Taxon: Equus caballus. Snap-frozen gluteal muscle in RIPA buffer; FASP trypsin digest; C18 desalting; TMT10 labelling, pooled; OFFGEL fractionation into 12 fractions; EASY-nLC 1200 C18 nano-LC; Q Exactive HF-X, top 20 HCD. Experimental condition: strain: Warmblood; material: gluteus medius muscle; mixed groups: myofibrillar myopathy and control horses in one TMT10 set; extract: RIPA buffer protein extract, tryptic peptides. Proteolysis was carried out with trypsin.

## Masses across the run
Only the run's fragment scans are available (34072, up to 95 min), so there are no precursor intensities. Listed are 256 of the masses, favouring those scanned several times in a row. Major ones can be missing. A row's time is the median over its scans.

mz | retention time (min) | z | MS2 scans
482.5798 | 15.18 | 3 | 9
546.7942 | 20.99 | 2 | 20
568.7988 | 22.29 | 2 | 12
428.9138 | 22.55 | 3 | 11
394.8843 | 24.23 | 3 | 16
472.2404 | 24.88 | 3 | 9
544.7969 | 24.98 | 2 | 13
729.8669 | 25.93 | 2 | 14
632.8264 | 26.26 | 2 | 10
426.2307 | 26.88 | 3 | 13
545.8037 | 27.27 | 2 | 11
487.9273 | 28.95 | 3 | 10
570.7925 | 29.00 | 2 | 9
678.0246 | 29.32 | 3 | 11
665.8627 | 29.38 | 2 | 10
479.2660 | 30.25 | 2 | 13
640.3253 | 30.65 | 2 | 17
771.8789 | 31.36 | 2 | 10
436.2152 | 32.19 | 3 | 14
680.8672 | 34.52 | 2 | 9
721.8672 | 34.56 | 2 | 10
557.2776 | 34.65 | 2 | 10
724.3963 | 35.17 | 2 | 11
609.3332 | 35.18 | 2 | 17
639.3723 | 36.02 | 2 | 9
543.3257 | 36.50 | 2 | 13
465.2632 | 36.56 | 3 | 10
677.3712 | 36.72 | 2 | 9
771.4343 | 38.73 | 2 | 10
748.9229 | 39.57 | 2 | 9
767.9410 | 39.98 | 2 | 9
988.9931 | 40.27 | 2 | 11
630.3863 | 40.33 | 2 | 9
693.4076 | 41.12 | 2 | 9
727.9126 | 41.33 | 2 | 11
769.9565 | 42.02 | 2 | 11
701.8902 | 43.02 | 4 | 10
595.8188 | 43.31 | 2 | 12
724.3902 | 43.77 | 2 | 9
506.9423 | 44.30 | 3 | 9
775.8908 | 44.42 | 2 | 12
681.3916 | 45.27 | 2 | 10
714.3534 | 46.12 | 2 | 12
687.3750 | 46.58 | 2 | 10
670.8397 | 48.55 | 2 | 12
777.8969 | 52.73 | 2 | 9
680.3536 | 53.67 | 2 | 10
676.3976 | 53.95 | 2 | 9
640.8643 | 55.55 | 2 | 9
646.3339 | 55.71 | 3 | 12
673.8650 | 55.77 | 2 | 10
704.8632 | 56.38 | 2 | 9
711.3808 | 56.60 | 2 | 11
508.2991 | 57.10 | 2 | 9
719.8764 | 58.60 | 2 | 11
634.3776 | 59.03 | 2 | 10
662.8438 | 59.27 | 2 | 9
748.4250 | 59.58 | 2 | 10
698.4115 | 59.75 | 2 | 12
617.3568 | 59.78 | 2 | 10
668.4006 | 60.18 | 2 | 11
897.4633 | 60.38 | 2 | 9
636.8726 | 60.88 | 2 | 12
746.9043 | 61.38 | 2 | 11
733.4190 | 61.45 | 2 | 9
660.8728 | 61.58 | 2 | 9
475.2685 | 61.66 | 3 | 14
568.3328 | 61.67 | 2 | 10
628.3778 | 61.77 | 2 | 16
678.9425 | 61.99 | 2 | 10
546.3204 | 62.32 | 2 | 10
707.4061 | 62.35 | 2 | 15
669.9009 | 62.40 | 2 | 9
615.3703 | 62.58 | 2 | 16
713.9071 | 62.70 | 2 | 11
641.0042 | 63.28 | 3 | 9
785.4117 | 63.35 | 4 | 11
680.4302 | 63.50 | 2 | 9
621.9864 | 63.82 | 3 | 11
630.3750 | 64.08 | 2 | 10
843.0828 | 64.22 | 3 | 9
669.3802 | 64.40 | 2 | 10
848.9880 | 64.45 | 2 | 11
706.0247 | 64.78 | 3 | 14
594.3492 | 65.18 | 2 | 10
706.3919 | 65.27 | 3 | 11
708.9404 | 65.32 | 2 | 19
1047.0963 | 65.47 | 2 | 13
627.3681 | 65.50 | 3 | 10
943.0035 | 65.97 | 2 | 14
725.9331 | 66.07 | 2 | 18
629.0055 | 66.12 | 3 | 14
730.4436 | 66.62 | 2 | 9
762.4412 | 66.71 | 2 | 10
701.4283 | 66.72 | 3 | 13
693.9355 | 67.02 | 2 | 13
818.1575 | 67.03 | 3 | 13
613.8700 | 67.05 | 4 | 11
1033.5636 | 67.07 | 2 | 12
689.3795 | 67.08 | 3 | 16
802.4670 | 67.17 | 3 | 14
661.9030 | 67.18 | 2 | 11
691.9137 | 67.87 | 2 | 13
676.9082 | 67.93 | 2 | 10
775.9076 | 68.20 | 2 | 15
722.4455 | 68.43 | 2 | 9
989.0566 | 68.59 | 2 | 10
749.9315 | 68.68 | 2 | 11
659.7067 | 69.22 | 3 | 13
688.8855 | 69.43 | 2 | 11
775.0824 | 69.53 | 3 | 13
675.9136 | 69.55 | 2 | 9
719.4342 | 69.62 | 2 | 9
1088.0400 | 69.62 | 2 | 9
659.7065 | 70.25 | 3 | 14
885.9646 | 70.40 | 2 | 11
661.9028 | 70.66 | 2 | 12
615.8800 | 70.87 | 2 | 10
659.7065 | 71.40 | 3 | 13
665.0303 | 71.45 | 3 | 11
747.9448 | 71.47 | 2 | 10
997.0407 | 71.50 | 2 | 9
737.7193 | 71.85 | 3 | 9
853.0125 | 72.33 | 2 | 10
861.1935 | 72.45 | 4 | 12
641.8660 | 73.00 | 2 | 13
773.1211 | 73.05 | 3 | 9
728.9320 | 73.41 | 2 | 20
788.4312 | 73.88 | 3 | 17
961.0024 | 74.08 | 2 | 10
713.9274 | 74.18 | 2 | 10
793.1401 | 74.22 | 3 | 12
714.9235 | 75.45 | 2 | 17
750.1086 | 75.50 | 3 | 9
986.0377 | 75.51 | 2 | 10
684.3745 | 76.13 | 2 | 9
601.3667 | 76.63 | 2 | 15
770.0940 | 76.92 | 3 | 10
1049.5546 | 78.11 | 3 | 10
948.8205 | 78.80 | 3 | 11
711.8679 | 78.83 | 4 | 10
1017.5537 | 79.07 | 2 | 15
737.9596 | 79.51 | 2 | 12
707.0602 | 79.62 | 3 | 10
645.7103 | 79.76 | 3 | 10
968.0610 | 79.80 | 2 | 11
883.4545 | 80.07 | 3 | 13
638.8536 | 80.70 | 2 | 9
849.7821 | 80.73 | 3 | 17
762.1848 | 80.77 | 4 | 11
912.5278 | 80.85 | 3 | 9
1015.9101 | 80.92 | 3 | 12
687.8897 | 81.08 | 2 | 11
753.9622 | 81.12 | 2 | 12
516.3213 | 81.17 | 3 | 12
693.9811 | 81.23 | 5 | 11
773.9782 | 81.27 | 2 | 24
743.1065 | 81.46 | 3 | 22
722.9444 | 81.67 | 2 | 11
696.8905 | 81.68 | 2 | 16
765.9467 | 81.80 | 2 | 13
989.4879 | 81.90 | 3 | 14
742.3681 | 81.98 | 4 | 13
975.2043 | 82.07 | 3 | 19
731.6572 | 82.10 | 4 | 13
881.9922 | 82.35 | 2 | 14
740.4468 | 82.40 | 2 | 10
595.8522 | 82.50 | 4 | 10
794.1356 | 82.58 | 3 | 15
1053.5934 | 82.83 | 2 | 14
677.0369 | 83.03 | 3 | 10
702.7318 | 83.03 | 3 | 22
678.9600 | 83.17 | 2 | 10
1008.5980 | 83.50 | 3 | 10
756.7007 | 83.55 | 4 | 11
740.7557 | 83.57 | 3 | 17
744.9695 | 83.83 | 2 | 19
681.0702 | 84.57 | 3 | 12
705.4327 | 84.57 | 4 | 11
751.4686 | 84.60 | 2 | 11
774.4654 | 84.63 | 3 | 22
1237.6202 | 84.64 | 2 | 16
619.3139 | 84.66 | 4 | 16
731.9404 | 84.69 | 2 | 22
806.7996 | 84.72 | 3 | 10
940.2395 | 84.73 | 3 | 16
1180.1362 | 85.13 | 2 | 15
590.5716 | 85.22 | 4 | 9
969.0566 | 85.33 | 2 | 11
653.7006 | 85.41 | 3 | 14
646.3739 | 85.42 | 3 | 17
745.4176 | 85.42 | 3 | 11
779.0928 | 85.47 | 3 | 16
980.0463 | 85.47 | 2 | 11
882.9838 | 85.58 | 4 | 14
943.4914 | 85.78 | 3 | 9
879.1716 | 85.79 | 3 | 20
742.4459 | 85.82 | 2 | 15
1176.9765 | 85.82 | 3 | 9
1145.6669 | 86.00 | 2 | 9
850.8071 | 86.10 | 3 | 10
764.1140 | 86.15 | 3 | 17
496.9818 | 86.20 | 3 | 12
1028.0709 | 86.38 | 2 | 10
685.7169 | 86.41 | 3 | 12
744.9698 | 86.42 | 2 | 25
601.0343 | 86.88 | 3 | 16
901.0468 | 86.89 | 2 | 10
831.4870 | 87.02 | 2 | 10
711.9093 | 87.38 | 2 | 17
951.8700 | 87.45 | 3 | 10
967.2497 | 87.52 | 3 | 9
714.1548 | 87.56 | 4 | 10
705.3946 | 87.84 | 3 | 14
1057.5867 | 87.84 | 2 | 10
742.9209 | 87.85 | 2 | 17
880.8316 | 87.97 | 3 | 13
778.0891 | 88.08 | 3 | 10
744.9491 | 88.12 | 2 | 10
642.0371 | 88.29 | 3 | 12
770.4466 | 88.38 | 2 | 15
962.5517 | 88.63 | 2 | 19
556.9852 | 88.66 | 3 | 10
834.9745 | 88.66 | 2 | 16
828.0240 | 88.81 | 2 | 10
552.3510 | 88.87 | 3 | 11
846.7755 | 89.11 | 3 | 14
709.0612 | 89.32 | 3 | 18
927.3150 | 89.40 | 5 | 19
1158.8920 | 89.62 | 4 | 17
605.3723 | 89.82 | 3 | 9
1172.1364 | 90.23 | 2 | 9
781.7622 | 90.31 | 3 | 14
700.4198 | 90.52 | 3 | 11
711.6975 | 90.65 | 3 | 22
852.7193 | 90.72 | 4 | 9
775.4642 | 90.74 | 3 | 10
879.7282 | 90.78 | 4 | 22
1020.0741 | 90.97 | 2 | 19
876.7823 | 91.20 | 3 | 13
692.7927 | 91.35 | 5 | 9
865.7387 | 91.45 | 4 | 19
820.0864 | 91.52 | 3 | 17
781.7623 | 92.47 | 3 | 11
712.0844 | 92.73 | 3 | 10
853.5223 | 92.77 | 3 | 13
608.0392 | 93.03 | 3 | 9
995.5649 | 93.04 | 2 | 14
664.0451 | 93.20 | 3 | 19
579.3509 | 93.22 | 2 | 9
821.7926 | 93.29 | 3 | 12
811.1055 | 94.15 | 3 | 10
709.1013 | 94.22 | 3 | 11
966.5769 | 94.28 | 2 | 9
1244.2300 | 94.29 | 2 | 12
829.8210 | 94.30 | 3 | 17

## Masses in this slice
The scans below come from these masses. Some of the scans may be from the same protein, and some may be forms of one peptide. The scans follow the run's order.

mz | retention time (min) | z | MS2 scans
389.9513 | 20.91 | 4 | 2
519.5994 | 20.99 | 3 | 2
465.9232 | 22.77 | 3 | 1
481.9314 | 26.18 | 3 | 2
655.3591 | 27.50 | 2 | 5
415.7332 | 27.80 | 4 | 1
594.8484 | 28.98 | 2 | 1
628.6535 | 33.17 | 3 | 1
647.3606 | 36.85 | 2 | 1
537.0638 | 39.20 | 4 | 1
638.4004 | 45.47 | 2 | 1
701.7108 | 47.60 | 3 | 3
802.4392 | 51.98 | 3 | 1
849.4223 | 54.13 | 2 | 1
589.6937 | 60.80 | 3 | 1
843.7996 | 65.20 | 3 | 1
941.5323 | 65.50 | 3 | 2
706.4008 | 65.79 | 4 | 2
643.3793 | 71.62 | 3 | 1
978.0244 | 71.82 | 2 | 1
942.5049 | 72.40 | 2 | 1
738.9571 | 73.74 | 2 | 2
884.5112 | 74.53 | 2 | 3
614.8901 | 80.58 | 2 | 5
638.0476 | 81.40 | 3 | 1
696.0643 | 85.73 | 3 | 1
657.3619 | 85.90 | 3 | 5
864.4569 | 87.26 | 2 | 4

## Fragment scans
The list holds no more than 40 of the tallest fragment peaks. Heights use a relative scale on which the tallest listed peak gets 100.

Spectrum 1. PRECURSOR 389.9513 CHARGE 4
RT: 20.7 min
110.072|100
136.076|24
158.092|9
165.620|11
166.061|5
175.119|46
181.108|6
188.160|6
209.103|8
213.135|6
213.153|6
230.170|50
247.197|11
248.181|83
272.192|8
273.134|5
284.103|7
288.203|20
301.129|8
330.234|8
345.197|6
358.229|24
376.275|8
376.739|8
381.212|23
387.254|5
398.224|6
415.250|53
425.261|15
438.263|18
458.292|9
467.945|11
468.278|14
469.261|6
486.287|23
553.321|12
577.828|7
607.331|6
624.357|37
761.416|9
Ion assignments: y1 (175.119), y2 (288.203), y3 (425.261), y3++ (213.135), y4 (553.321), y5 (624.357), y6 (761.416), y6++ (381.212), b1 (358.229), b2 (415.250), b3 (486.287), y1-NH3 (158.092), y5-NH3 (607.331), b2-NH3 (398.224), b3-H2O (468.278), b3-NH3 (469.261), a1 (330.234), a2 (387.254), a3 (458.292), internal HA-CO (181.108), internal HA (209.103), internal YH-CO (273.134), internal YH (301.129), immonium H (110.072), immonium Y (136.076), whole tag (230.170)
Proposed peptides:
  [TMT6plex]-QGAM[Oxidation]YHAQHLR, probability 99%
Protein: Tensin 1 (TNS1, A0A3Q2H7S4)

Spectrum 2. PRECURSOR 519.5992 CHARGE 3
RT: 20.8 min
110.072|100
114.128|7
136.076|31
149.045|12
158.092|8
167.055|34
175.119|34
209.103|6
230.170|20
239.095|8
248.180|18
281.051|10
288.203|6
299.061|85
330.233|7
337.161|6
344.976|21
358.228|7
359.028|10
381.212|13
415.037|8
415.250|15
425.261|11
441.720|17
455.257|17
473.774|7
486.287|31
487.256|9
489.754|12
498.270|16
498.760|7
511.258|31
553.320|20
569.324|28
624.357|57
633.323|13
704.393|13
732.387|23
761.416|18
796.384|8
The same neutral mass as scan 1, at another charge and at about the same time. Shared peaks include scan 1's b3, y1, y2, y3, y4, y5, y6 and y6++.
Ion assignments: y1 (175.119), y2 (288.203), y3 (425.261), y4 (553.320), y5 (624.357), y6 (761.416), y6++ (381.212), b1 (358.228), b2 (415.250), b3 (486.287), b4 (633.323), b5 (796.384), y1-NH3 (158.092), b4-CH4SO (569.324), b5-CH4SO (732.387), a1 (330.233), prec-CH4SO+++ (498.270), internal HA (209.103), internal HAQ (337.161), immonium H (110.072), immonium Y (136.076), whole tag (230.170)
Proposed peptides:
  [TMT6plex]-QGAM[Oxidation]YHAQHLR, probability 99%
Protein: Tensin 1 (TNS1, A0A3Q2H7S4)

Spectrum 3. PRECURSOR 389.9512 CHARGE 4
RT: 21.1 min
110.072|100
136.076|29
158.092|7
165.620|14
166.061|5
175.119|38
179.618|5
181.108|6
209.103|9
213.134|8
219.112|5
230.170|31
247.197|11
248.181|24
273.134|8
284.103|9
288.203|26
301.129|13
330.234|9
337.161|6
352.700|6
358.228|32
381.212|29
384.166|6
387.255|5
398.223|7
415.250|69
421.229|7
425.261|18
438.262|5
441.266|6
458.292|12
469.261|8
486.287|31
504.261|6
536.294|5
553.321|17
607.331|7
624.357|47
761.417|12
Same neutral mass as scan 2, in a different charge state and at about the same time. Shared peaks include that scan's b3, y1, y2, y3, y4, y5, y6 and y6++.
Ion assignments: y1 (175.119), y2 (288.203), y3 (425.261), y3++ (213.134), y4 (553.321), y5 (624.357), y6 (761.417), y6++ (381.212), b1 (358.228), b2 (415.250), b3 (486.287), y1-NH3 (158.092), y4-NH3 (536.294), y5-NH3 (607.331), b2-NH3 (398.223), b3-NH3 (469.261), a1 (330.234), a2 (387.255), a3 (458.292), internal HA-CO (181.108), internal HA (209.103), internal YH-CO (273.134), internal YH (301.129), internal HAQ (337.161), immonium H (110.072), immonium Y (136.076), whole tag (230.170)
Proposed peptides:
  [TMT6plex]-QGAM[Oxidation]YHAQHLR, probability 99%
Protein: Tensin 1 (TNS1, A0A3Q2H7S4)

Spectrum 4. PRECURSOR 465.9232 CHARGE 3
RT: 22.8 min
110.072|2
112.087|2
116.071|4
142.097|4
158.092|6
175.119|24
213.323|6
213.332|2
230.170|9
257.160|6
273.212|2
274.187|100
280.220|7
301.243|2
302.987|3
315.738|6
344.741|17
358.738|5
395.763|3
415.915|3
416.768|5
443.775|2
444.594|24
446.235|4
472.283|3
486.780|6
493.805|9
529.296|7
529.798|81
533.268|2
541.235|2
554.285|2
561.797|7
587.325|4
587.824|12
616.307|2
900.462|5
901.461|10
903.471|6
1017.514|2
Ion assignments: y1 (175.119), y2 (274.187), y4 (446.235), y5 (533.268), b2++ (358.738), b6++ (561.797), y1-NH3 (158.092), y2-NH3 (257.160), y6-CH4SO (616.307), prec-CH4SO+++ (444.594), immonium R-NH3 (112.087), whole tag (230.170)
Proposed peptides:
  [TMT6plex]-K[TMT6plex]EM[Oxidation]SGDVR, probability 99%
Protein: Annexin (ANXA6, F6W787)

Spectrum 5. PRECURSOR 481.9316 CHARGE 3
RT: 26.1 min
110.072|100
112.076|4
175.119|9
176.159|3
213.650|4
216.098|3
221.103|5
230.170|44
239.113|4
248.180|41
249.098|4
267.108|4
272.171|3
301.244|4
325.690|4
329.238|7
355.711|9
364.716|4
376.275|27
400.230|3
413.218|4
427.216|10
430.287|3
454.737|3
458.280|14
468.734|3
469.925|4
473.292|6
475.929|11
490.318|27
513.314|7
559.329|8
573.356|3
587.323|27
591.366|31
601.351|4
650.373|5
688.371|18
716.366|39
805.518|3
Ion assignments: y1 (376.275), y2 (490.318), y3 (591.366), y4++ (364.716), b1 (329.238), b2 (458.280), b3 (587.323), b4 (716.366), b5++ (427.216), y2-NH3 (473.292), y3-H2O (573.356), y4-H2O++ (355.711), b6-H2O++ (468.734), a1 (301.244), a2 (430.287), a3 (559.329), a4 (688.371), prec-H2O+++ (475.929), internal TN (216.098), internal HT-H2O (221.103), internal HT (239.113), internal EH-H2O (249.098), internal EH (267.108), immonium H (110.072), whole tag (230.170)
Proposed peptides:
  [TMT6plex]-VEEEHTNK[TMT6plex], probability 99%
Protein: Acyl-coenzyme A thioesterase 13 (ACOT13, A0A3Q2HGG3)

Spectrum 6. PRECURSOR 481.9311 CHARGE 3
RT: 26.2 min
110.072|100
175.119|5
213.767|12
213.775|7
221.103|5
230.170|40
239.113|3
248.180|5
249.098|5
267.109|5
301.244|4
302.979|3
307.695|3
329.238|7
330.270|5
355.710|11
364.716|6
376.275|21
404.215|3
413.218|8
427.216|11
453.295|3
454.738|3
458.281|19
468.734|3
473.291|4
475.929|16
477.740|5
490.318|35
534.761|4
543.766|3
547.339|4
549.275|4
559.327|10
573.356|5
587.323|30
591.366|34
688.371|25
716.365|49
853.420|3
Same precursor as scan 5 and at about the same time. Shared peaks include scan 5's b2, b3, b4, b5++, y1, y2, y3 and y4++.
Ion assignments: y1 (376.275), y2 (490.318), y3 (591.366), y4++ (364.716), b1 (329.238), b2 (458.281), b3 (587.323), b4 (716.365), b5 (853.420), b5++ (427.216), b6++ (477.740), b7++ (534.761), y2-NH3 (473.291), y3-H2O (573.356), y4-H2O++ (355.710), y7-H2O++ (549.275), b6-H2O++ (468.734), a1 (301.244), a3 (559.327), a4 (688.371), prec-H2O+++ (475.929), internal HT-H2O (221.103), internal HT (239.113), internal EH-H2O (249.098), internal EH (267.109), immonium H (110.072), whole tag (230.170)
Proposed peptides:
  [TMT6plex]-VEEEHTNK[TMT6plex], probability 99%
Protein: Acyl-coenzyme A thioesterase 13 (ACOT13, A0A3Q2HGG3)

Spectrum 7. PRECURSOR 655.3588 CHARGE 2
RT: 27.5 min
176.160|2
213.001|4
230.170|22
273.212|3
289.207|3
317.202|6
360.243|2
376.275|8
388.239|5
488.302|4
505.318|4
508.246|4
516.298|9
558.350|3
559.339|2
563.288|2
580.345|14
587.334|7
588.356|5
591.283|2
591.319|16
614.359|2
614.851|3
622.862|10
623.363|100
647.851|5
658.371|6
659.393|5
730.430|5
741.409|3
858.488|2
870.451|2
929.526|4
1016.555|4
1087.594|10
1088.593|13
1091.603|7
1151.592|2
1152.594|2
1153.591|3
Ion assignments: y1 (376.275), y2 (505.318), b1 (317.202), b2 (388.239), b3 (516.298), b4 (587.334), b5 (658.371), y3-CH4SO (588.356), y4-CH4SO (659.393), y5-CH4SO (730.430), y6-CH4SO (858.488), y7-CH4SO (929.526), b6-CH4SO (741.409), b7-CH4SO (870.451), a1 (289.207), a2 (360.243), a3 (488.302), a4 (559.339), prec-CH4SO++ (623.363), whole tag (230.170)
Proposed peptides:
  [TMT6plex]-SAQAAM[Oxidation]EK[TMT6plex], probability 99%
Protein: Delta(3,5)-Delta(2,4)-dienoyl-CoA isomerase, mitochondrial (ECH1, F6S8M6)

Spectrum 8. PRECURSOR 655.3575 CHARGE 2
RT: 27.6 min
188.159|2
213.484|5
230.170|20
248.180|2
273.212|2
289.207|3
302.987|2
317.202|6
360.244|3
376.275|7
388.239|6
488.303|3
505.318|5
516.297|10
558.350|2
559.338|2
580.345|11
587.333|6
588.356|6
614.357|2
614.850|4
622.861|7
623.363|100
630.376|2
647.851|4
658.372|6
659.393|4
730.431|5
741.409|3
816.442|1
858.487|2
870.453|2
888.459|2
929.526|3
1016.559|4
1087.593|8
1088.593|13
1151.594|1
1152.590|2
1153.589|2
The same precursor as scan 7 and at about the same time. Shared peaks include scan 7's b1, b2, b3, b4, b5, y1 and y2.
Ion assignments: y1 (376.275), y2 (505.318), b1 (317.202), b2 (388.239), b3 (516.297), b4 (587.333), b5 (658.372), y3-CH4SO (588.356), y4-CH4SO (659.393), y5-CH4SO (730.431), y6-CH4SO (858.487), y7-CH4SO (929.526), b6-CH4SO (741.409), b7-CH4SO (870.453), a1 (289.207), a2 (360.244), a3 (488.303), a4 (559.338), a5 (630.376), prec-CH4SO++ (623.363), whole tag (230.170)
Proposed peptides:
  [TMT6plex]-SAQAAM[Oxidation]EK[TMT6plex], probability 99%
Protein: Delta(3,5)-Delta(2,4)-dienoyl-CoA isomerase, mitochondrial (ECH1, F6S8M6)

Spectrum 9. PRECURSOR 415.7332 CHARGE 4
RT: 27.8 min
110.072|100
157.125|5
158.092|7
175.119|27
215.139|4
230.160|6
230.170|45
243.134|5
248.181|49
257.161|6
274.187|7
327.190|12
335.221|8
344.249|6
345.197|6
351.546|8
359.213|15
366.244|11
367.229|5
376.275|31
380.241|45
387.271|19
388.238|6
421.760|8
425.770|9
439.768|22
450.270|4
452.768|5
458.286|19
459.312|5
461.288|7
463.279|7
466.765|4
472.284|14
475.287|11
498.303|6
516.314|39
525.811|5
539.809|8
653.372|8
Ion assignments: y1 (175.119), y2 (274.187), y3 (387.271), y4 (516.314), y5 (653.372), y5++ (327.190), b3++ (380.241), y1-NH3 (158.092), y2-NH3 (257.161), y4-H2O (498.303), internal EL-CO (215.139), internal EL (243.134), immonium H (110.072), whole tag (230.170)
Proposed peptides:
  [TMT6plex]-K[TMT6plex]GDM[Oxidation]THELVR, probability 99%
Protein: Tensin 1 (TNS1, A0A3Q2H7S4)

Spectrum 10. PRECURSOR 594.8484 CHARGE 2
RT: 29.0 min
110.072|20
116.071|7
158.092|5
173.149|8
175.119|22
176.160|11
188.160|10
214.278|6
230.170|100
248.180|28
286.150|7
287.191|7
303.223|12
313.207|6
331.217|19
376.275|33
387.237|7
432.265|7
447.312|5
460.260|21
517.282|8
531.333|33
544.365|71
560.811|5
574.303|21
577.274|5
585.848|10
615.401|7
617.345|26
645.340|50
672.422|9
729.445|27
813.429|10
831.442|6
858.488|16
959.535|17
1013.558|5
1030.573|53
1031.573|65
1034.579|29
Ion assignments: y1 (376.275), y2 (447.312), y3 (544.365), y4 (615.401), y5 (672.422), y6 (729.445), y7 (858.488), b1 (331.217), b2 (460.260), b3 (517.282), b4 (574.303), b5 (645.340), b7 (813.429), a1 (303.223), a2 (432.265), a5 (617.345), prec-H2O++ (585.848), whole tag (230.170)
Proposed peptides:
  [TMT6plex]-TEGGAPAK[TMT6plex], probability 99%
Protein: Tensin 1 (TNS1, A0A3Q2H7S4)

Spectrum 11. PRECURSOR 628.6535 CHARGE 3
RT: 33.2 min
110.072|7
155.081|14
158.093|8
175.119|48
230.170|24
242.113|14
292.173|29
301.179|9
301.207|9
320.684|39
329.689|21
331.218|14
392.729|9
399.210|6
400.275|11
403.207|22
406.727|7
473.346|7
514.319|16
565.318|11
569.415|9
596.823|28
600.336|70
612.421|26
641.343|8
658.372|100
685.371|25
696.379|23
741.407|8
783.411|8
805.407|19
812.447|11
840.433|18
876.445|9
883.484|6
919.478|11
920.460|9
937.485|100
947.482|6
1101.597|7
Ion assignments: y1 (175.119), y3 (399.210), y6 (696.379), y7 (783.411), y8 (840.433), y9 (937.485), b1 (301.207), b2 (400.275), b3 (514.319), b5 (658.372), b6 (805.407), b7 (876.445), b8 (947.482), y1-NH3 (158.093), y9-H2O (919.478), y9-NH3 (920.460), b5-NH3 (641.343), b6-CH4SO (741.407), b7-CH4SO (812.447), b8-CH4SO (883.484), internal PG (155.081), internal PGS (242.113), immonium H (110.072), whole tag (230.170)
Proposed peptides:
  [TMT6plex]-AVNSGM[Oxidation]AAPGSPSLSHR, probability 99%
Protein: Tensin 1 (TNS1, A0A3Q2H7S4)

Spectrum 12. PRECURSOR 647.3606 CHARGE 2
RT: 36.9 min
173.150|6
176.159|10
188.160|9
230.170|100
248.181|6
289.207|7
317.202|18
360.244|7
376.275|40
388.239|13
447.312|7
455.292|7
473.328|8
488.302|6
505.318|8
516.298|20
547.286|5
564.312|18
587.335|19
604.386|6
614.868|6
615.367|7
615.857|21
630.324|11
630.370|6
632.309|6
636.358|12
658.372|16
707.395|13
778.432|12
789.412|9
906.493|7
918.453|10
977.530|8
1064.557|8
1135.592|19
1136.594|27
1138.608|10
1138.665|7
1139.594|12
Compared with scan 8, the neutral mass is about 15.99 Da lighter. Recurring here: scan 8's b1, b2, b3, b4, b5, y1 and y2.
Ion assignments: y1 (376.275), y2 (505.318), y3 (636.358), y4 (707.395), y5 (778.432), y6 (906.493), y7 (977.530), b1 (317.202), b2 (388.239), b3 (516.298), b4 (587.335), b5 (658.372), b6 (789.412), b7 (918.453), a1 (289.207), a2 (360.244), a3 (488.302), whole tag (230.170)
Proposed peptides:
  [TMT6plex]-SAQAAMEK[TMT6plex], probability 99%
Protein: Delta(3,5)-Delta(2,4)-dienoyl-CoA isomerase, mitochondrial (ECH1, F6S8M6)

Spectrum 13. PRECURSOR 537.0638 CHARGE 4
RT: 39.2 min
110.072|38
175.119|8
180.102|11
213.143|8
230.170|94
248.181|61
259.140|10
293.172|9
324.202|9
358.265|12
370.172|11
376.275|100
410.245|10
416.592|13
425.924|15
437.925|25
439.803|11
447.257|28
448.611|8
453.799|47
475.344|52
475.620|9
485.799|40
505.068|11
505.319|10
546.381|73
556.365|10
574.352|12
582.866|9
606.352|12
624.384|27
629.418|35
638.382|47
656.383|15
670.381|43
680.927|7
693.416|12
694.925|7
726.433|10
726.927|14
Ion assignments: y1 (376.275), y2 (475.344), y3 (546.381), y4 (693.416), b4++ (485.799), b4+++ (324.202), b7++ (606.352), b8++ (670.381), b8+++ (447.257), b9++ (726.927), y1-H2O (358.265), y4-CH4SO (629.418), internal PSGQ (370.172), immonium H (110.072), whole tag (230.170)
Proposed peptides:
  [TMT6plex]-M[Oxidation]VHK[TMT6plex]PSGQIM[Oxidation]AVK[TMT6plex], probability 99%
Protein: Dual specificity mitogen-activated protein kinase kinase 4 (MAP2K4, A0A3Q2H2Q5)

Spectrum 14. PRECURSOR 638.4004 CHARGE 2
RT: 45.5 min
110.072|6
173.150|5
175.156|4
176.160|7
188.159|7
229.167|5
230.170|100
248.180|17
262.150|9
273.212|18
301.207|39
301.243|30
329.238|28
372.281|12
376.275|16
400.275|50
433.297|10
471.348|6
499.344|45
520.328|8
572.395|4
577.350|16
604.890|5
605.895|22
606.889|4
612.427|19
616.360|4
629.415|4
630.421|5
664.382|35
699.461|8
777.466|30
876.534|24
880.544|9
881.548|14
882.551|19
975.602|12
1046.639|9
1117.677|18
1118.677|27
Ion assignments: y1 (376.275), y2 (433.297), y3 (520.328), y4 (577.350), y5 (664.382), y6 (777.466), y7 (876.534), y8 (975.602), b1 (301.207), b2 (400.275), b3 (499.344), b4 (612.427), b5 (699.461), a1 (273.212), a2 (372.281), a3 (471.348), whole tag (230.170)
Proposed peptides:
  [TMT6plex]-AVVISGSGK[TMT6plex], probability 99%
Protein: Delta(3,5)-Delta(2,4)-dienoyl-CoA isomerase, mitochondrial (ECH1, F6S8M6)

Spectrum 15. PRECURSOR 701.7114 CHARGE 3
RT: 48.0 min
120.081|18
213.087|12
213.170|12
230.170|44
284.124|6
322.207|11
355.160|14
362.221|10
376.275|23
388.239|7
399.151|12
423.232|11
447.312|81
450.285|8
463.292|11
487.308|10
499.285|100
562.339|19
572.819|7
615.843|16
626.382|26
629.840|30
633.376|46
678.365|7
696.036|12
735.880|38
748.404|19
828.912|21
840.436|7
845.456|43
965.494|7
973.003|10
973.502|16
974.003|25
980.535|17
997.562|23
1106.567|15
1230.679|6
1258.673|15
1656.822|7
Ion assignments: y1 (376.275), y2 (447.312), y3 (562.339), y4 (633.376), y5 (748.404), y6 (845.456), y6++ (423.232), y8 (1106.567), b2 (388.239), b3 (487.308), b4++ (322.207), b8 (997.562), b8++ (499.285), b9++ (572.819), b10 (1258.673), b10++ (629.840), b11++ (678.365), b12++ (735.880), b14 (1656.822), b14++ (828.912), b4-NH3 (626.382), b5-NH3++ (362.221), b8-NH3 (980.535), a10 (1230.679), prec-NH3+++ (696.036), internal PD (213.087), internal PDA (284.124), internal PAAD (355.160), internal PDAD (399.151), immonium F (120.081), whole tag (230.170)
Proposed peptides:
  [TMT6plex]-GTVRPAADFNPDADAK[TMT6plex], probability 99%
Protein: Annexin (ANXA6, F6W787)

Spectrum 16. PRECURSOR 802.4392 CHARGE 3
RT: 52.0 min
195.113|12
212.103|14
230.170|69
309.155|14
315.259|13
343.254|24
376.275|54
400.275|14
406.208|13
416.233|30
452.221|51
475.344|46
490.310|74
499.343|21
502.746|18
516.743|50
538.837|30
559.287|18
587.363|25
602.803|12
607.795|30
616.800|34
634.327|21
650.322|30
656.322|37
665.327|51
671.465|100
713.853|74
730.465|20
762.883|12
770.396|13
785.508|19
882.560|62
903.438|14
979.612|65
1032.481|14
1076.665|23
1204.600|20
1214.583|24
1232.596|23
Ion assignments: y1 (376.275), y2 (475.344), y4 (671.465), y5 (785.508), y6 (882.560), y7 (979.612), y7++ (490.310), y8 (1076.665), y8++ (538.837), y9++ (587.363), b2 (416.233), b6 (903.438), b6++ (452.221), b7 (1032.481), b7++ (516.743), b9 (1232.596), b9++ (616.800), b10++ (665.327), b11++ (713.853), b5-H2O (770.396), b9-H2O (1214.583), b9-H2O++ (607.795), b10-H2O++ (656.322), a9 (1204.600), internal PP (195.113), internal PN (212.103), internal PPN (309.155), internal PPPN (406.208), whole tag (230.170)
Proposed peptides:
  [TMT6plex]-ADSREDEISPPPPNPVVK[TMT6plex], probability 99%
Protein: cAMP-dependent protein kinase type I-alpha regulatory subunit (PRKAR1A, A0A9L0TGY4)

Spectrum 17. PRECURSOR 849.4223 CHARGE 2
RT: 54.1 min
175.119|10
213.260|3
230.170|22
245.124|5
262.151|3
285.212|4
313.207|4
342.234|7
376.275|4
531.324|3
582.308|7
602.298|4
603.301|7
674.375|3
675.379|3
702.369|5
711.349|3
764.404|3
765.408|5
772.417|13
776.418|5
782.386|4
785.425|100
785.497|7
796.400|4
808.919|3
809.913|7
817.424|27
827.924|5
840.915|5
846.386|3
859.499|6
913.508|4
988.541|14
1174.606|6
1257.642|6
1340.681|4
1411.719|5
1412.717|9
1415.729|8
Ion assignments: y1 (175.119), y2 (262.151), y5 (531.324), y7 (675.379), y9 (859.499), y10 (988.541), y12 (1174.606), y2-NH3 (245.124), y13-CH4SO (1257.642), b6-CH4SO (846.386), prec-CH4SO++ (817.424), prec-NH3++ (840.915), whole tag (230.170)
Proposed peptides:
  [TMT6plex]-M[Oxidation]M[Oxidation]ADEALGSGLVSR, probability 99%
Protein: Delta(3,5)-Delta(2,4)-dienoyl-CoA isomerase, mitochondrial (ECH1, F6S8M6)

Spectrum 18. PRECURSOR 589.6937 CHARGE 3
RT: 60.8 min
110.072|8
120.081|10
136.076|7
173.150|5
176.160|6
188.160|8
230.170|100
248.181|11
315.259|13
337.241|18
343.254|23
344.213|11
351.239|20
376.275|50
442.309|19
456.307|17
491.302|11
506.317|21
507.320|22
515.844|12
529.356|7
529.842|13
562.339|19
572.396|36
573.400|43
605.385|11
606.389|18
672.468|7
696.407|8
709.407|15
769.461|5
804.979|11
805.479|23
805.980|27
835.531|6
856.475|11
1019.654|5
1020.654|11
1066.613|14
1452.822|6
Ion assignments: y1 (376.275), y2 (491.302), y3 (562.339), y4 (709.407), y5 (856.475), y7 (1066.613), b1 (344.213), b2++ (351.239), b4++ (456.307), b5++ (529.842), b8++ (696.407), immonium F (120.081), whole tag (230.170)
Proposed peptides:
  [TMT6plex]-NK[TMT6plex]PLFFADK[TMT6plex], probability 99%
Protein: Annexin (ANXA6, F6W787)

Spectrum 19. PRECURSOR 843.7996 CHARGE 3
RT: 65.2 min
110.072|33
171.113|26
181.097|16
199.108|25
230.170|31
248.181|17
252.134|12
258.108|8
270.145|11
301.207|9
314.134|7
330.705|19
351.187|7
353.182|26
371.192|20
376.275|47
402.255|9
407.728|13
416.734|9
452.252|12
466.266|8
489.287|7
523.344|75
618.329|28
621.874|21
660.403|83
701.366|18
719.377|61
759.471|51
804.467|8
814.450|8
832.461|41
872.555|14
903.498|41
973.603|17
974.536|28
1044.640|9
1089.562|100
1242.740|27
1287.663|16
Ion assignments: y1 (376.275), y2 (523.344), y3 (660.403), y3++ (330.705), y4 (759.471), y5 (872.555), y6 (973.603), y7 (1044.640), y9 (1242.740), y9++ (621.874), b1 (301.207), b2 (402.255), b3 (489.287), b4 (618.329), b5 (719.377), b6 (832.461), b7 (903.498), b8 (974.536), b9 (1089.562), b11 (1287.663), b5-H2O (701.366), b6-H2O (814.450), a6 (804.467), internal PT-CO (171.113), internal PT-H2O (181.097), internal PT (199.108), internal PTA-H2O (252.134), internal AAD (258.108), internal PTA (270.145), internal DPT (314.134), internal LAAD (371.192), immonium H (110.072), whole tag (230.170)
Proposed peptides:
  [TMT6plex]-ATSETLAADPTPTATIVHFK[TMT6plex], probability 99%
Protein: Tensin 1 (TNS1, A0A3Q2H7S4)

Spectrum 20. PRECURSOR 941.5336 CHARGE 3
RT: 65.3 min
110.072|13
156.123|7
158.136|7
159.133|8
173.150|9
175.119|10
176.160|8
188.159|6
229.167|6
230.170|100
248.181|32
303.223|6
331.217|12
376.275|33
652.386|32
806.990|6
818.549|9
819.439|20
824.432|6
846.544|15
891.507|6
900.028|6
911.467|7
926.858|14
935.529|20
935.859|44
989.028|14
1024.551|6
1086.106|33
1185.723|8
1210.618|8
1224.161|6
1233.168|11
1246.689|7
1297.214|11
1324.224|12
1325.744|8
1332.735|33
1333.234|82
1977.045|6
Ion assignments: y1 (376.275), y3 (652.386), y5 (824.432), y6 (911.467), y7 (1024.551), y9 (1210.618), y13++ (819.439), y16 (1977.045), y16++ (989.028), y19++ (1246.689), b1 (331.217), b4 (846.544), b7 (1185.723), b11++ (806.990), b13++ (900.028), b17++ (1086.106), b19++ (1224.161), b13-NH3++ (891.507), a1 (303.223), a4 (818.549), prec-H2O+++ (935.529), prec-NH3+++ (935.859), whole tag (230.170)
Proposed peptides:
  [TMT6plex]-TTGK[TMT6plex]PIEASIRGELSGDFEK[TMT6plex], probability 90%
Protein: Annexin (ANXA6, F6W787)

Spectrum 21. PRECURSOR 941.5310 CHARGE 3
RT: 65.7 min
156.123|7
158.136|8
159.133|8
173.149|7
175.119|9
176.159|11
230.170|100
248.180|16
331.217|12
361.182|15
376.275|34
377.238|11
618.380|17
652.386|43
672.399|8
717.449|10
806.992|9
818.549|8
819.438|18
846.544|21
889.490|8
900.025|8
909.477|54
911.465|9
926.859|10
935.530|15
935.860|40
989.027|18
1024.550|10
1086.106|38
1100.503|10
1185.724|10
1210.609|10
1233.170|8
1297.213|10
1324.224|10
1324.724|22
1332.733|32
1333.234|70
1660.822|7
Same precursor as scan 20 and at about the same time. Recurring here: that scan's b17++, y1, y3, y6, y7, y9, y13++ and y16++.
Ion assignments: y1 (376.275), y3 (652.386), y6 (911.465), y7 (1024.550), y9 (1210.609), y13++ (819.438), y16++ (989.027), b1 (331.217), b4 (846.544), b7 (1185.724), b9++ (672.399), b11++ (806.992), b13++ (900.025), b17++ (1086.106), a4 (818.549), prec-H2O+++ (935.530), prec-NH3+++ (935.860), whole tag (230.170)
Proposed peptides:
  [TMT6plex]-TTGK[TMT6plex]PIEASIRGELSGDFEK[TMT6plex], probability 90%
Protein: Annexin (ANXA6, F6W787)

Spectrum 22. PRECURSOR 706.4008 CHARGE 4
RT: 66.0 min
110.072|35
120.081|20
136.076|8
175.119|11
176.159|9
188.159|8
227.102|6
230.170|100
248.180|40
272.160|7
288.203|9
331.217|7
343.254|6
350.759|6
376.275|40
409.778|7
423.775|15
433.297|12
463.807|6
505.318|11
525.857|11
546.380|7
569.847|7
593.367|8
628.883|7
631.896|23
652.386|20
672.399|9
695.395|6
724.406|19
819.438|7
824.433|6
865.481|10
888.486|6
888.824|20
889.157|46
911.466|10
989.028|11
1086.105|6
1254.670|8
The same neutral mass as scan 21, in a different charge state and at about the same time. Recurring here: that scan's b1, b9++, b17++, y1, y3, y6, y13++ and y16++.
Ion assignments: y1 (376.275), y2 (505.318), y3 (652.386), y5 (824.433), y6 (911.466), y13++ (819.438), y16++ (989.028), b1 (331.217), b4++ (423.775), b7++ (593.367), b8++ (628.883), b9++ (672.399), b17++ (1086.105), b17+++ (724.406), internal ASI (272.160), immonium F (120.081), whole tag (230.170)
Proposed peptides:
  [TMT6plex]-TTGK[TMT6plex]PIEASIRGELSGDFEK[TMT6plex], probability 99%
Protein: Annexin (ANXA6, F6W787)

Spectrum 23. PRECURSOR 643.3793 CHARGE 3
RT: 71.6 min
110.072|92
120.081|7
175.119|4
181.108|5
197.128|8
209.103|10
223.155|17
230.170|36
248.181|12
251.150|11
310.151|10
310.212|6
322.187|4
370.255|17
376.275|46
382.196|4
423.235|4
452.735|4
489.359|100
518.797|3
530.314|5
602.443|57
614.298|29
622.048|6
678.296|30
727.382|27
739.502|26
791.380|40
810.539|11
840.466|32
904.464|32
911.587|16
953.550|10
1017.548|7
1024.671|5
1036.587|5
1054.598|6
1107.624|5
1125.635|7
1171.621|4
Ion assignments: y1 (376.275), y2 (489.359), y3 (602.443), y4 (739.502), y4++ (370.255), y5 (810.539), y6 (911.587), y7 (1024.671), b4 (678.296), b5 (791.380), b6 (904.464), b7 (1017.548), b4-CH4SO (614.298), b5-CH4SO (727.382), b6-CH4SO (840.466), b7-CH4SO (953.550), b8-CH4SO (1054.598), b9-CH4SO (1125.635), b9-H2O (1171.621), prec-CH4SO+++ (622.048), internal AH-CO (181.108), internal AH (209.103), internal HI-CO (223.155), internal HI (251.150), internal TAH (310.151), internal AHI (322.187), internal ITAH (423.235), immonium H (110.072), whole tag (230.170)
Proposed peptides:
  [TMT6plex]-M[Oxidation]GEDILITAHILK[TMT6plex], probability 99%
Protein: Acyl-coenzyme A thioesterase 13 (ACOT13, A0A3Q2HGG3)

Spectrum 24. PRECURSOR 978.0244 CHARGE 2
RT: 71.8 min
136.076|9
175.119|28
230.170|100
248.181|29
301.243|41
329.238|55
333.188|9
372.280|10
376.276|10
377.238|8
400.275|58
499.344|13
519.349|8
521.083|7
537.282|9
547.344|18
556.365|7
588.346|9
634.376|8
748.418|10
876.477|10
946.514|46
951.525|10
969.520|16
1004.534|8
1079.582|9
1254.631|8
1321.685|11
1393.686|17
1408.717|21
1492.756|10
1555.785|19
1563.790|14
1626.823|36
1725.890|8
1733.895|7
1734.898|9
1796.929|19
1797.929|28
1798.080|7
Ion assignments: y1 (175.119), y3 (333.188), y6 (588.346), y9 (951.525), y10 (1079.582), y12 (1321.685), y13 (1408.717), y14 (1555.785), y15 (1626.823), b1 (329.238), b2 (400.275), b3 (547.344), b4 (634.376), b5 (748.418), b6 (876.477), b7 (1004.534), b9 (1254.631), b12-NH3 (1492.756), a1 (301.243), a2 (372.280), a3 (519.349), prec-NH3++ (969.520), immonium Y (136.076), whole tag (230.170)
Proposed peptides:
  [TMT6plex]-VAFSNQQSYIAAISAR, probability 99%
Protein: Cytoplasmic polyadenylation element binding protein 4 (CPEB4, A0A3Q2I6S4)

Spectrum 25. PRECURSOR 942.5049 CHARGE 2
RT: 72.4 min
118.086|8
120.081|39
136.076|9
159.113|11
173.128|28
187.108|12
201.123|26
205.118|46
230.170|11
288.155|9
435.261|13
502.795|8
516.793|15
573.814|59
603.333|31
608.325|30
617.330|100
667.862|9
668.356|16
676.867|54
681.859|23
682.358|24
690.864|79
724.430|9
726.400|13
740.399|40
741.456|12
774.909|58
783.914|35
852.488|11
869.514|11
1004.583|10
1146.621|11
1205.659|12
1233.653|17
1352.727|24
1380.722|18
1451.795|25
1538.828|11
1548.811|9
Ion assignments: y1 (118.086), y2 (205.118), b4 (741.456), b5 (869.514), b7 (1146.621), b7++ (573.814), b8 (1233.653), b8++ (617.330), b9 (1380.722), b9++ (690.864), b10++ (740.399), b11++ (783.914), y2-H2O (187.108), b4-NH3 (724.430), b5-NH3 (852.488), b8-H2O++ (608.325), b9-H2O++ (681.859), b11-H2O (1548.811), b11-H2O++ (774.909), a8 (1205.659), a9 (1352.727), internal SL-CO (173.128), internal SL (201.123), internal SLS (288.155), immonium F (120.081), immonium Y (136.076), whole tag (230.170), b9-H2O++ isotope (682.358)
Proposed peptides:
  [TMT6plex]-RNIQQYNSFVSLSV, probability 99%
Protein: cAMP-dependent protein kinase type I-alpha regulatory subunit (PRKAR1A, A0A9L0TGY4)

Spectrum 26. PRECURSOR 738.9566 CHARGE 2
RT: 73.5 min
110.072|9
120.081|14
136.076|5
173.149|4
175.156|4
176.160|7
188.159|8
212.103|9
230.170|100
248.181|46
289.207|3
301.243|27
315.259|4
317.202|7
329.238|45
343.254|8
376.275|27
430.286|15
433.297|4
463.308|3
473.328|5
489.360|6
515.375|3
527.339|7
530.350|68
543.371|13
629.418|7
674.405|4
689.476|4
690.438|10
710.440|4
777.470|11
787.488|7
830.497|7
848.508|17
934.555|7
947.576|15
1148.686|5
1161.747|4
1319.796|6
Ion assignments: y1 (376.275), y2 (433.297), y3 (530.350), y4 (629.418), y6 (787.488), y7 (934.555), y9 (1148.686), b1 (329.238), b2 (430.286), b3 (543.371), b4 (690.438), b5 (777.470), b6 (848.508), b7 (947.576), b6-H2O (830.497), a1 (301.243), a3 (515.375), immonium F (120.081), whole tag (230.170)
Proposed peptides:
  [TMT6plex]-VTLFSAVPGK[TMT6plex], probability 99%
Protein: Acyl-coenzyme A thioesterase 13 (ACOT13, A0A3Q2HGG3)

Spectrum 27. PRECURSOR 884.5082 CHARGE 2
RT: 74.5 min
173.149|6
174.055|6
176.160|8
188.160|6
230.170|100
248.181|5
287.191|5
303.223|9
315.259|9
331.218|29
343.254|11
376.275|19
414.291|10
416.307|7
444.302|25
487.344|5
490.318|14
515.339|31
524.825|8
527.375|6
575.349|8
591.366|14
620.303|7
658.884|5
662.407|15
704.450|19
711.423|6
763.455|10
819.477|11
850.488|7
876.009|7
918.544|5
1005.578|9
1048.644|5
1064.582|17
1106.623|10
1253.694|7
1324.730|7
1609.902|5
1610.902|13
Ion assignments: y1 (376.275), y2 (490.318), y3 (591.366), y4 (704.450), y5 (819.477), y6 (918.544), y7 (1005.578), y8 (1106.623), y9 (1253.694), y10 (1324.730), b1 (331.218), b2 (444.302), b3 (515.339), b4 (662.407), b5 (763.455), b6 (850.488), b8 (1064.582), a1 (303.223), a2 (416.307), a3 (487.344), prec-NH3++ (876.009), whole tag (230.170)
Proposed peptides:
  [TMT6plex]-TLAFTSVDLTNK[TMT6plex], probability 99%
Protein: Acyl-coenzyme A thioesterase 13 (ACOT13, A0A3Q2HGG3)

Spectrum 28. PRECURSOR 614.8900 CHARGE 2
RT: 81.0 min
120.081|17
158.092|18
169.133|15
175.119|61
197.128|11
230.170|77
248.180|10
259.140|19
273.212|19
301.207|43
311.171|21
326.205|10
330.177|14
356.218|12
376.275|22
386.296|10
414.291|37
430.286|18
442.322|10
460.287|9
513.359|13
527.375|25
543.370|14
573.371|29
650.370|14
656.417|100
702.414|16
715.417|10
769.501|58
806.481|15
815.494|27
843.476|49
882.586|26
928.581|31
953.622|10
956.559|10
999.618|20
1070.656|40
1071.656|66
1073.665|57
Ion assignments: y1 (175.119), y4 (460.287), y5 (573.371), y6 (702.414), y7 (815.494), y8 (928.581), b1 (301.207), b2 (414.291), b3 (527.375), b4 (656.417), b5 (769.501), b6 (882.586), b7 (953.622), y1-NH3 (158.092), y2-NH3 (259.140), y3-NH3 (330.177), a1 (273.212), a2 (386.296), internal LIE (356.218), whole tag (230.170)
Proposed peptides:
  [TMT6plex]-ALIEILATR, probability 99%
Protein: Annexin (ANXA6, F6W787)

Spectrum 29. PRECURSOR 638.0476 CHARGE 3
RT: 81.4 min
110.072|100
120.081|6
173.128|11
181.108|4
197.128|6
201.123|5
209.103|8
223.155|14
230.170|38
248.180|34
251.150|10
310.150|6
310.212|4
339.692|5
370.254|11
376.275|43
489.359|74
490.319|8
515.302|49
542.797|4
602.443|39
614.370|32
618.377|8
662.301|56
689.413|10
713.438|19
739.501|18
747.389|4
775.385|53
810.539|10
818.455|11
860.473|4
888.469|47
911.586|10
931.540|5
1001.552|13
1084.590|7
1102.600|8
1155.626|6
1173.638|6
Against scan 23, this peptide measures about 16.00 Da lighter. Recurring here: that scan's y1, y2, y3, y4, y4++, y5 and y6. Shifted by that mass: scan 23's b4 to 662.301, b5 to 775.385, b6 to 888.469, b7 to 1001.552.
Ion assignments: y1 (376.275), y2 (489.359), y3 (602.443), y4 (739.501), y4++ (370.254), y5 (810.539), y6 (911.586), b4 (662.301), b5 (775.385), b6 (888.469), b7 (1001.552), b8 (1102.600), b9 (1173.638), b8-H2O (1084.590), b9-H2O (1155.626), a5 (747.389), a6 (860.473), internal AH-CO (181.108), internal AH (209.103), internal HI-CO (223.155), internal HI (251.150), internal TAH (310.150), immonium H (110.072), whole tag (230.170)
Proposed peptides:
  [TMT6plex]-MGEDILITAHILK[TMT6plex], probability 99%
Protein: Acyl-coenzyme A thioesterase 13 (ACOT13, A0A3Q2HGG3)

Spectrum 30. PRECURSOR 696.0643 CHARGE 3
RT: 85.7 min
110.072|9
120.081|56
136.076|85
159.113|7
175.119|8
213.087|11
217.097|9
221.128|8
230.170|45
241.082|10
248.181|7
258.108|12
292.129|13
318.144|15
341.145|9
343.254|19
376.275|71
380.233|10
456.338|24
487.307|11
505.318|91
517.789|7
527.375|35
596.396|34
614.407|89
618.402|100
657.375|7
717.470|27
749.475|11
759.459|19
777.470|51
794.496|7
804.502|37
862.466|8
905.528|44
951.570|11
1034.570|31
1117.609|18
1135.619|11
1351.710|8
Ion assignments: y1 (376.275), y2 (505.318), y3 (618.402), y4 (717.470), y5 (804.502), y6 (951.570), b1 (343.254), b2 (456.338), b3 (527.375), b4 (614.407), b5 (777.470), b6 (905.528), b7 (1034.570), b8 (1135.619), y2-H2O (487.307), b4-H2O (596.396), b5-H2O (759.459), b8-H2O (1117.609), b10-H2O (1351.710), a5 (749.475), internal QE (258.108), internal YQ (292.129), immonium F (120.081), immonium Y (136.076), whole tag (230.170)
Proposed peptides:
  [TMT6plex]-LIASYQETFSVIEK[TMT6plex], probability 99%
Protein: Delta(3,5)-Delta(2,4)-dienoyl-CoA isomerase, mitochondrial (ECH1, F6S8M6)

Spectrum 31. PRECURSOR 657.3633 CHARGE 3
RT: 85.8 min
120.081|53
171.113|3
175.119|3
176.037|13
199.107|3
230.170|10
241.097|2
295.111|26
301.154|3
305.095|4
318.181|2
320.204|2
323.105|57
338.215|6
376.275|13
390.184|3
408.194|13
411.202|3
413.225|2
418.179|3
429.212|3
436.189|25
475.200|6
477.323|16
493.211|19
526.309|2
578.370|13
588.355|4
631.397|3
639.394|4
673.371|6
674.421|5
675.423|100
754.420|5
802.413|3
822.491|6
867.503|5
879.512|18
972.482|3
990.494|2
Ion assignments: y1 (175.119), y3 (413.225), y4 (526.309), y5 (639.394), y6 (754.420), y7 (867.503), b5 (673.371), b6 (802.413), b8 (990.494), b8-H2O (972.482), whole tag (230.170)
Proposed peptides:
  [TMT6plex]-GLGTDESTIIDIITHR, probability 90%
Protein: Annexin (ANXA6, F6W787)

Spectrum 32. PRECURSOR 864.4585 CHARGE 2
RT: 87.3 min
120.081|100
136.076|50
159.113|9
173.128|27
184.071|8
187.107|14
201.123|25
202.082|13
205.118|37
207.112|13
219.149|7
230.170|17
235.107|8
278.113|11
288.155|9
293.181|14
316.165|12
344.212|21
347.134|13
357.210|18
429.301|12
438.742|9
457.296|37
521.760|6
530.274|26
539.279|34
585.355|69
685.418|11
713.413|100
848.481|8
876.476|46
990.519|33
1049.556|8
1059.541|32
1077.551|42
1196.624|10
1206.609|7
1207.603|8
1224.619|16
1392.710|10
Compared with scan 25, this peptide measures about 156.09 Da lighter. Recurring here: scan 25's y2. Moved by the same mass: scan 25's b4 to 585.355 (b3 here), b5 to 713.413 (b4 here), b7 to 990.519 (b6 here), b8 to 1077.551 (b7 here), b9 to 1224.619 (b8 here).
Ion assignments: y2 (205.118), b1 (344.212), b2 (457.296), b3 (585.355), b4 (713.413), b5 (876.476), b6 (990.519), b7 (1077.551), b8 (1224.619), y2-H2O (187.107), b7-H2O (1059.541), b8-H2O (1206.609), b8-NH3 (1207.603), b10-H2O (1392.710), a2 (429.301), a4 (685.418), a5 (848.481), a7 (1049.556), a8 (1196.624), internal SL-CO (173.128), internal NS-H2O (184.071), internal SL (201.123), internal NS (202.082), internal SF-CO (207.112), internal SF (235.107), internal YN (278.113), internal SLS (288.155), immonium F (120.081), immonium Y (136.076), whole tag (230.170)
Proposed peptides:
  [TMT6plex]-NIQQYNSFVSLSV, probability 99%
Protein: cAMP-dependent protein kinase type I-alpha regulatory subunit (PRKAR1A, A0A9L0TGY4)

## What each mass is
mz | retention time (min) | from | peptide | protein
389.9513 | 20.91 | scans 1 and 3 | [TMT6plex]-QGAM[Oxidation]YHAQHLR | TNS1
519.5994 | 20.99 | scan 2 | [TMT6plex]-QGAM[Oxidation]YHAQHLR | TNS1
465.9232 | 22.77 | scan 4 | [TMT6plex]-K[TMT6plex]EM[Oxidation]SGDVR | ANXA6
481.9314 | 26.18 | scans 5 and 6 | [TMT6plex]-VEEEHTNK[TMT6plex] | ACOT13
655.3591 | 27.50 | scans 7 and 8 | [TMT6plex]-SAQAAM[Oxidation]EK[TMT6plex] | ECH1
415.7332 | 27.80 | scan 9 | [TMT6plex]-K[TMT6plex]GDM[Oxidation]THELVR | TNS1
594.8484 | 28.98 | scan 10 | [TMT6plex]-TEGGAPAK[TMT6plex] | TNS1
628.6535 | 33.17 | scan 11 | [TMT6plex]-AVNSGM[Oxidation]AAPGSPSLSHR | TNS1
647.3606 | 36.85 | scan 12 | [TMT6plex]-SAQAAMEK[TMT6plex] | ECH1
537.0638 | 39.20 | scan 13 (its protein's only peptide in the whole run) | [TMT6plex]-M[Oxidation]VHK[TMT6plex]PSGQIM[Oxidation]AVK[TMT6plex] | MAP2K4 (rests on one peptide)
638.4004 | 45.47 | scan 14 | [TMT6plex]-AVVISGSGK[TMT6plex] | ECH1
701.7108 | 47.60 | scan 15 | [TMT6plex]-GTVRPAADFNPDADAK[TMT6plex] | ANXA6
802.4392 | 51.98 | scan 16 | [TMT6plex]-ADSREDEISPPPPNPVVK[TMT6plex] | PRKAR1A
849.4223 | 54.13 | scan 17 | [TMT6plex]-M[Oxidation]M[Oxidation]ADEALGSGLVSR | ECH1
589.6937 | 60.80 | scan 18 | [TMT6plex]-NK[TMT6plex]PLFFADK[TMT6plex] | ANXA6
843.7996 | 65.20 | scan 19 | [TMT6plex]-ATSETLAADPTPTATIVHFK[TMT6plex] | TNS1
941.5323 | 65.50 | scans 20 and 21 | [TMT6plex]-TTGK[TMT6plex]PIEASIRGELSGDFEK[TMT6plex] | ANXA6
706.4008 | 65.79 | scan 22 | [TMT6plex]-TTGK[TMT6plex]PIEASIRGELSGDFEK[TMT6plex] | ANXA6
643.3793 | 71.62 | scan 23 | [TMT6plex]-M[Oxidation]GEDILITAHILK[TMT6plex] | ACOT13
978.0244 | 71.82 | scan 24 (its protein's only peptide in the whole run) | [TMT6plex]-VAFSNQQSYIAAISAR | CPEB4 (rests on one peptide)
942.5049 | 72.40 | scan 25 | [TMT6plex]-RNIQQYNSFVSLSV | PRKAR1A
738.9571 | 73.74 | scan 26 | [TMT6plex]-VTLFSAVPGK[TMT6plex] | ACOT13
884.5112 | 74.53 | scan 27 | [TMT6plex]-TLAFTSVDLTNK[TMT6plex] | ACOT13
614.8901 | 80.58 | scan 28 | [TMT6plex]-ALIEILATR | ANXA6
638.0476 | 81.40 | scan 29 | [TMT6plex]-MGEDILITAHILK[TMT6plex] | ACOT13
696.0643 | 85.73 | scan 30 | [TMT6plex]-LIASYQETFSVIEK[TMT6plex] | ECH1
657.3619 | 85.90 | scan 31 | [TMT6plex]-GLGTDESTIIDIITHR | ANXA6
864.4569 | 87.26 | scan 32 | [TMT6plex]-NIQQYNSFVSLSV | PRKAR1A

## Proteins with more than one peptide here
- Scans 1, 2, 3, 9, 10, 11 and 19: 5 peptides of Tensin 1 (TNS1, A0A3Q2H7S4). These scans cover residues 631-641, 1401-1417, 1743-1752, 1848-1867 and 1908-1915 of its 1962 residues.
- Scans 4, 15, 18, 20, 21, 22, 28 and 31: 6 peptides of Annexin (ANXA6, F6W787). These scans cover residues 221-240, 355-370, 378-393, 457-465, 574-581 and 593-601 of its 667 residues.
- Scans 5, 6, 23, 26, 27 and 29: 4 peptides of Acyl-coenzyme A thioesterase 13 (ACOT13, A0A3Q2HGG3). These scans cover residues 62-71, 78-85, 130-142 and 146-157 of its 174 residues.
- Scans 7, 8, 12, 14, 17 and 30: 4 peptides of Delta(3,5)-Delta(2,4)-dienoyl-CoA isomerase, mitochondrial (ECH1, F6S8M6). These scans cover residues 61-69, 102-115, 189-202 and 267-274 of its 285 residues.
- Scans 16, 25 and 32: 3 peptides of cAMP-dependent protein kinase type I-alpha regulatory subunit (PRKAR1A, A0A9L0TGY4). These scans cover residues 78-95 and 371-384 of its 384 residues.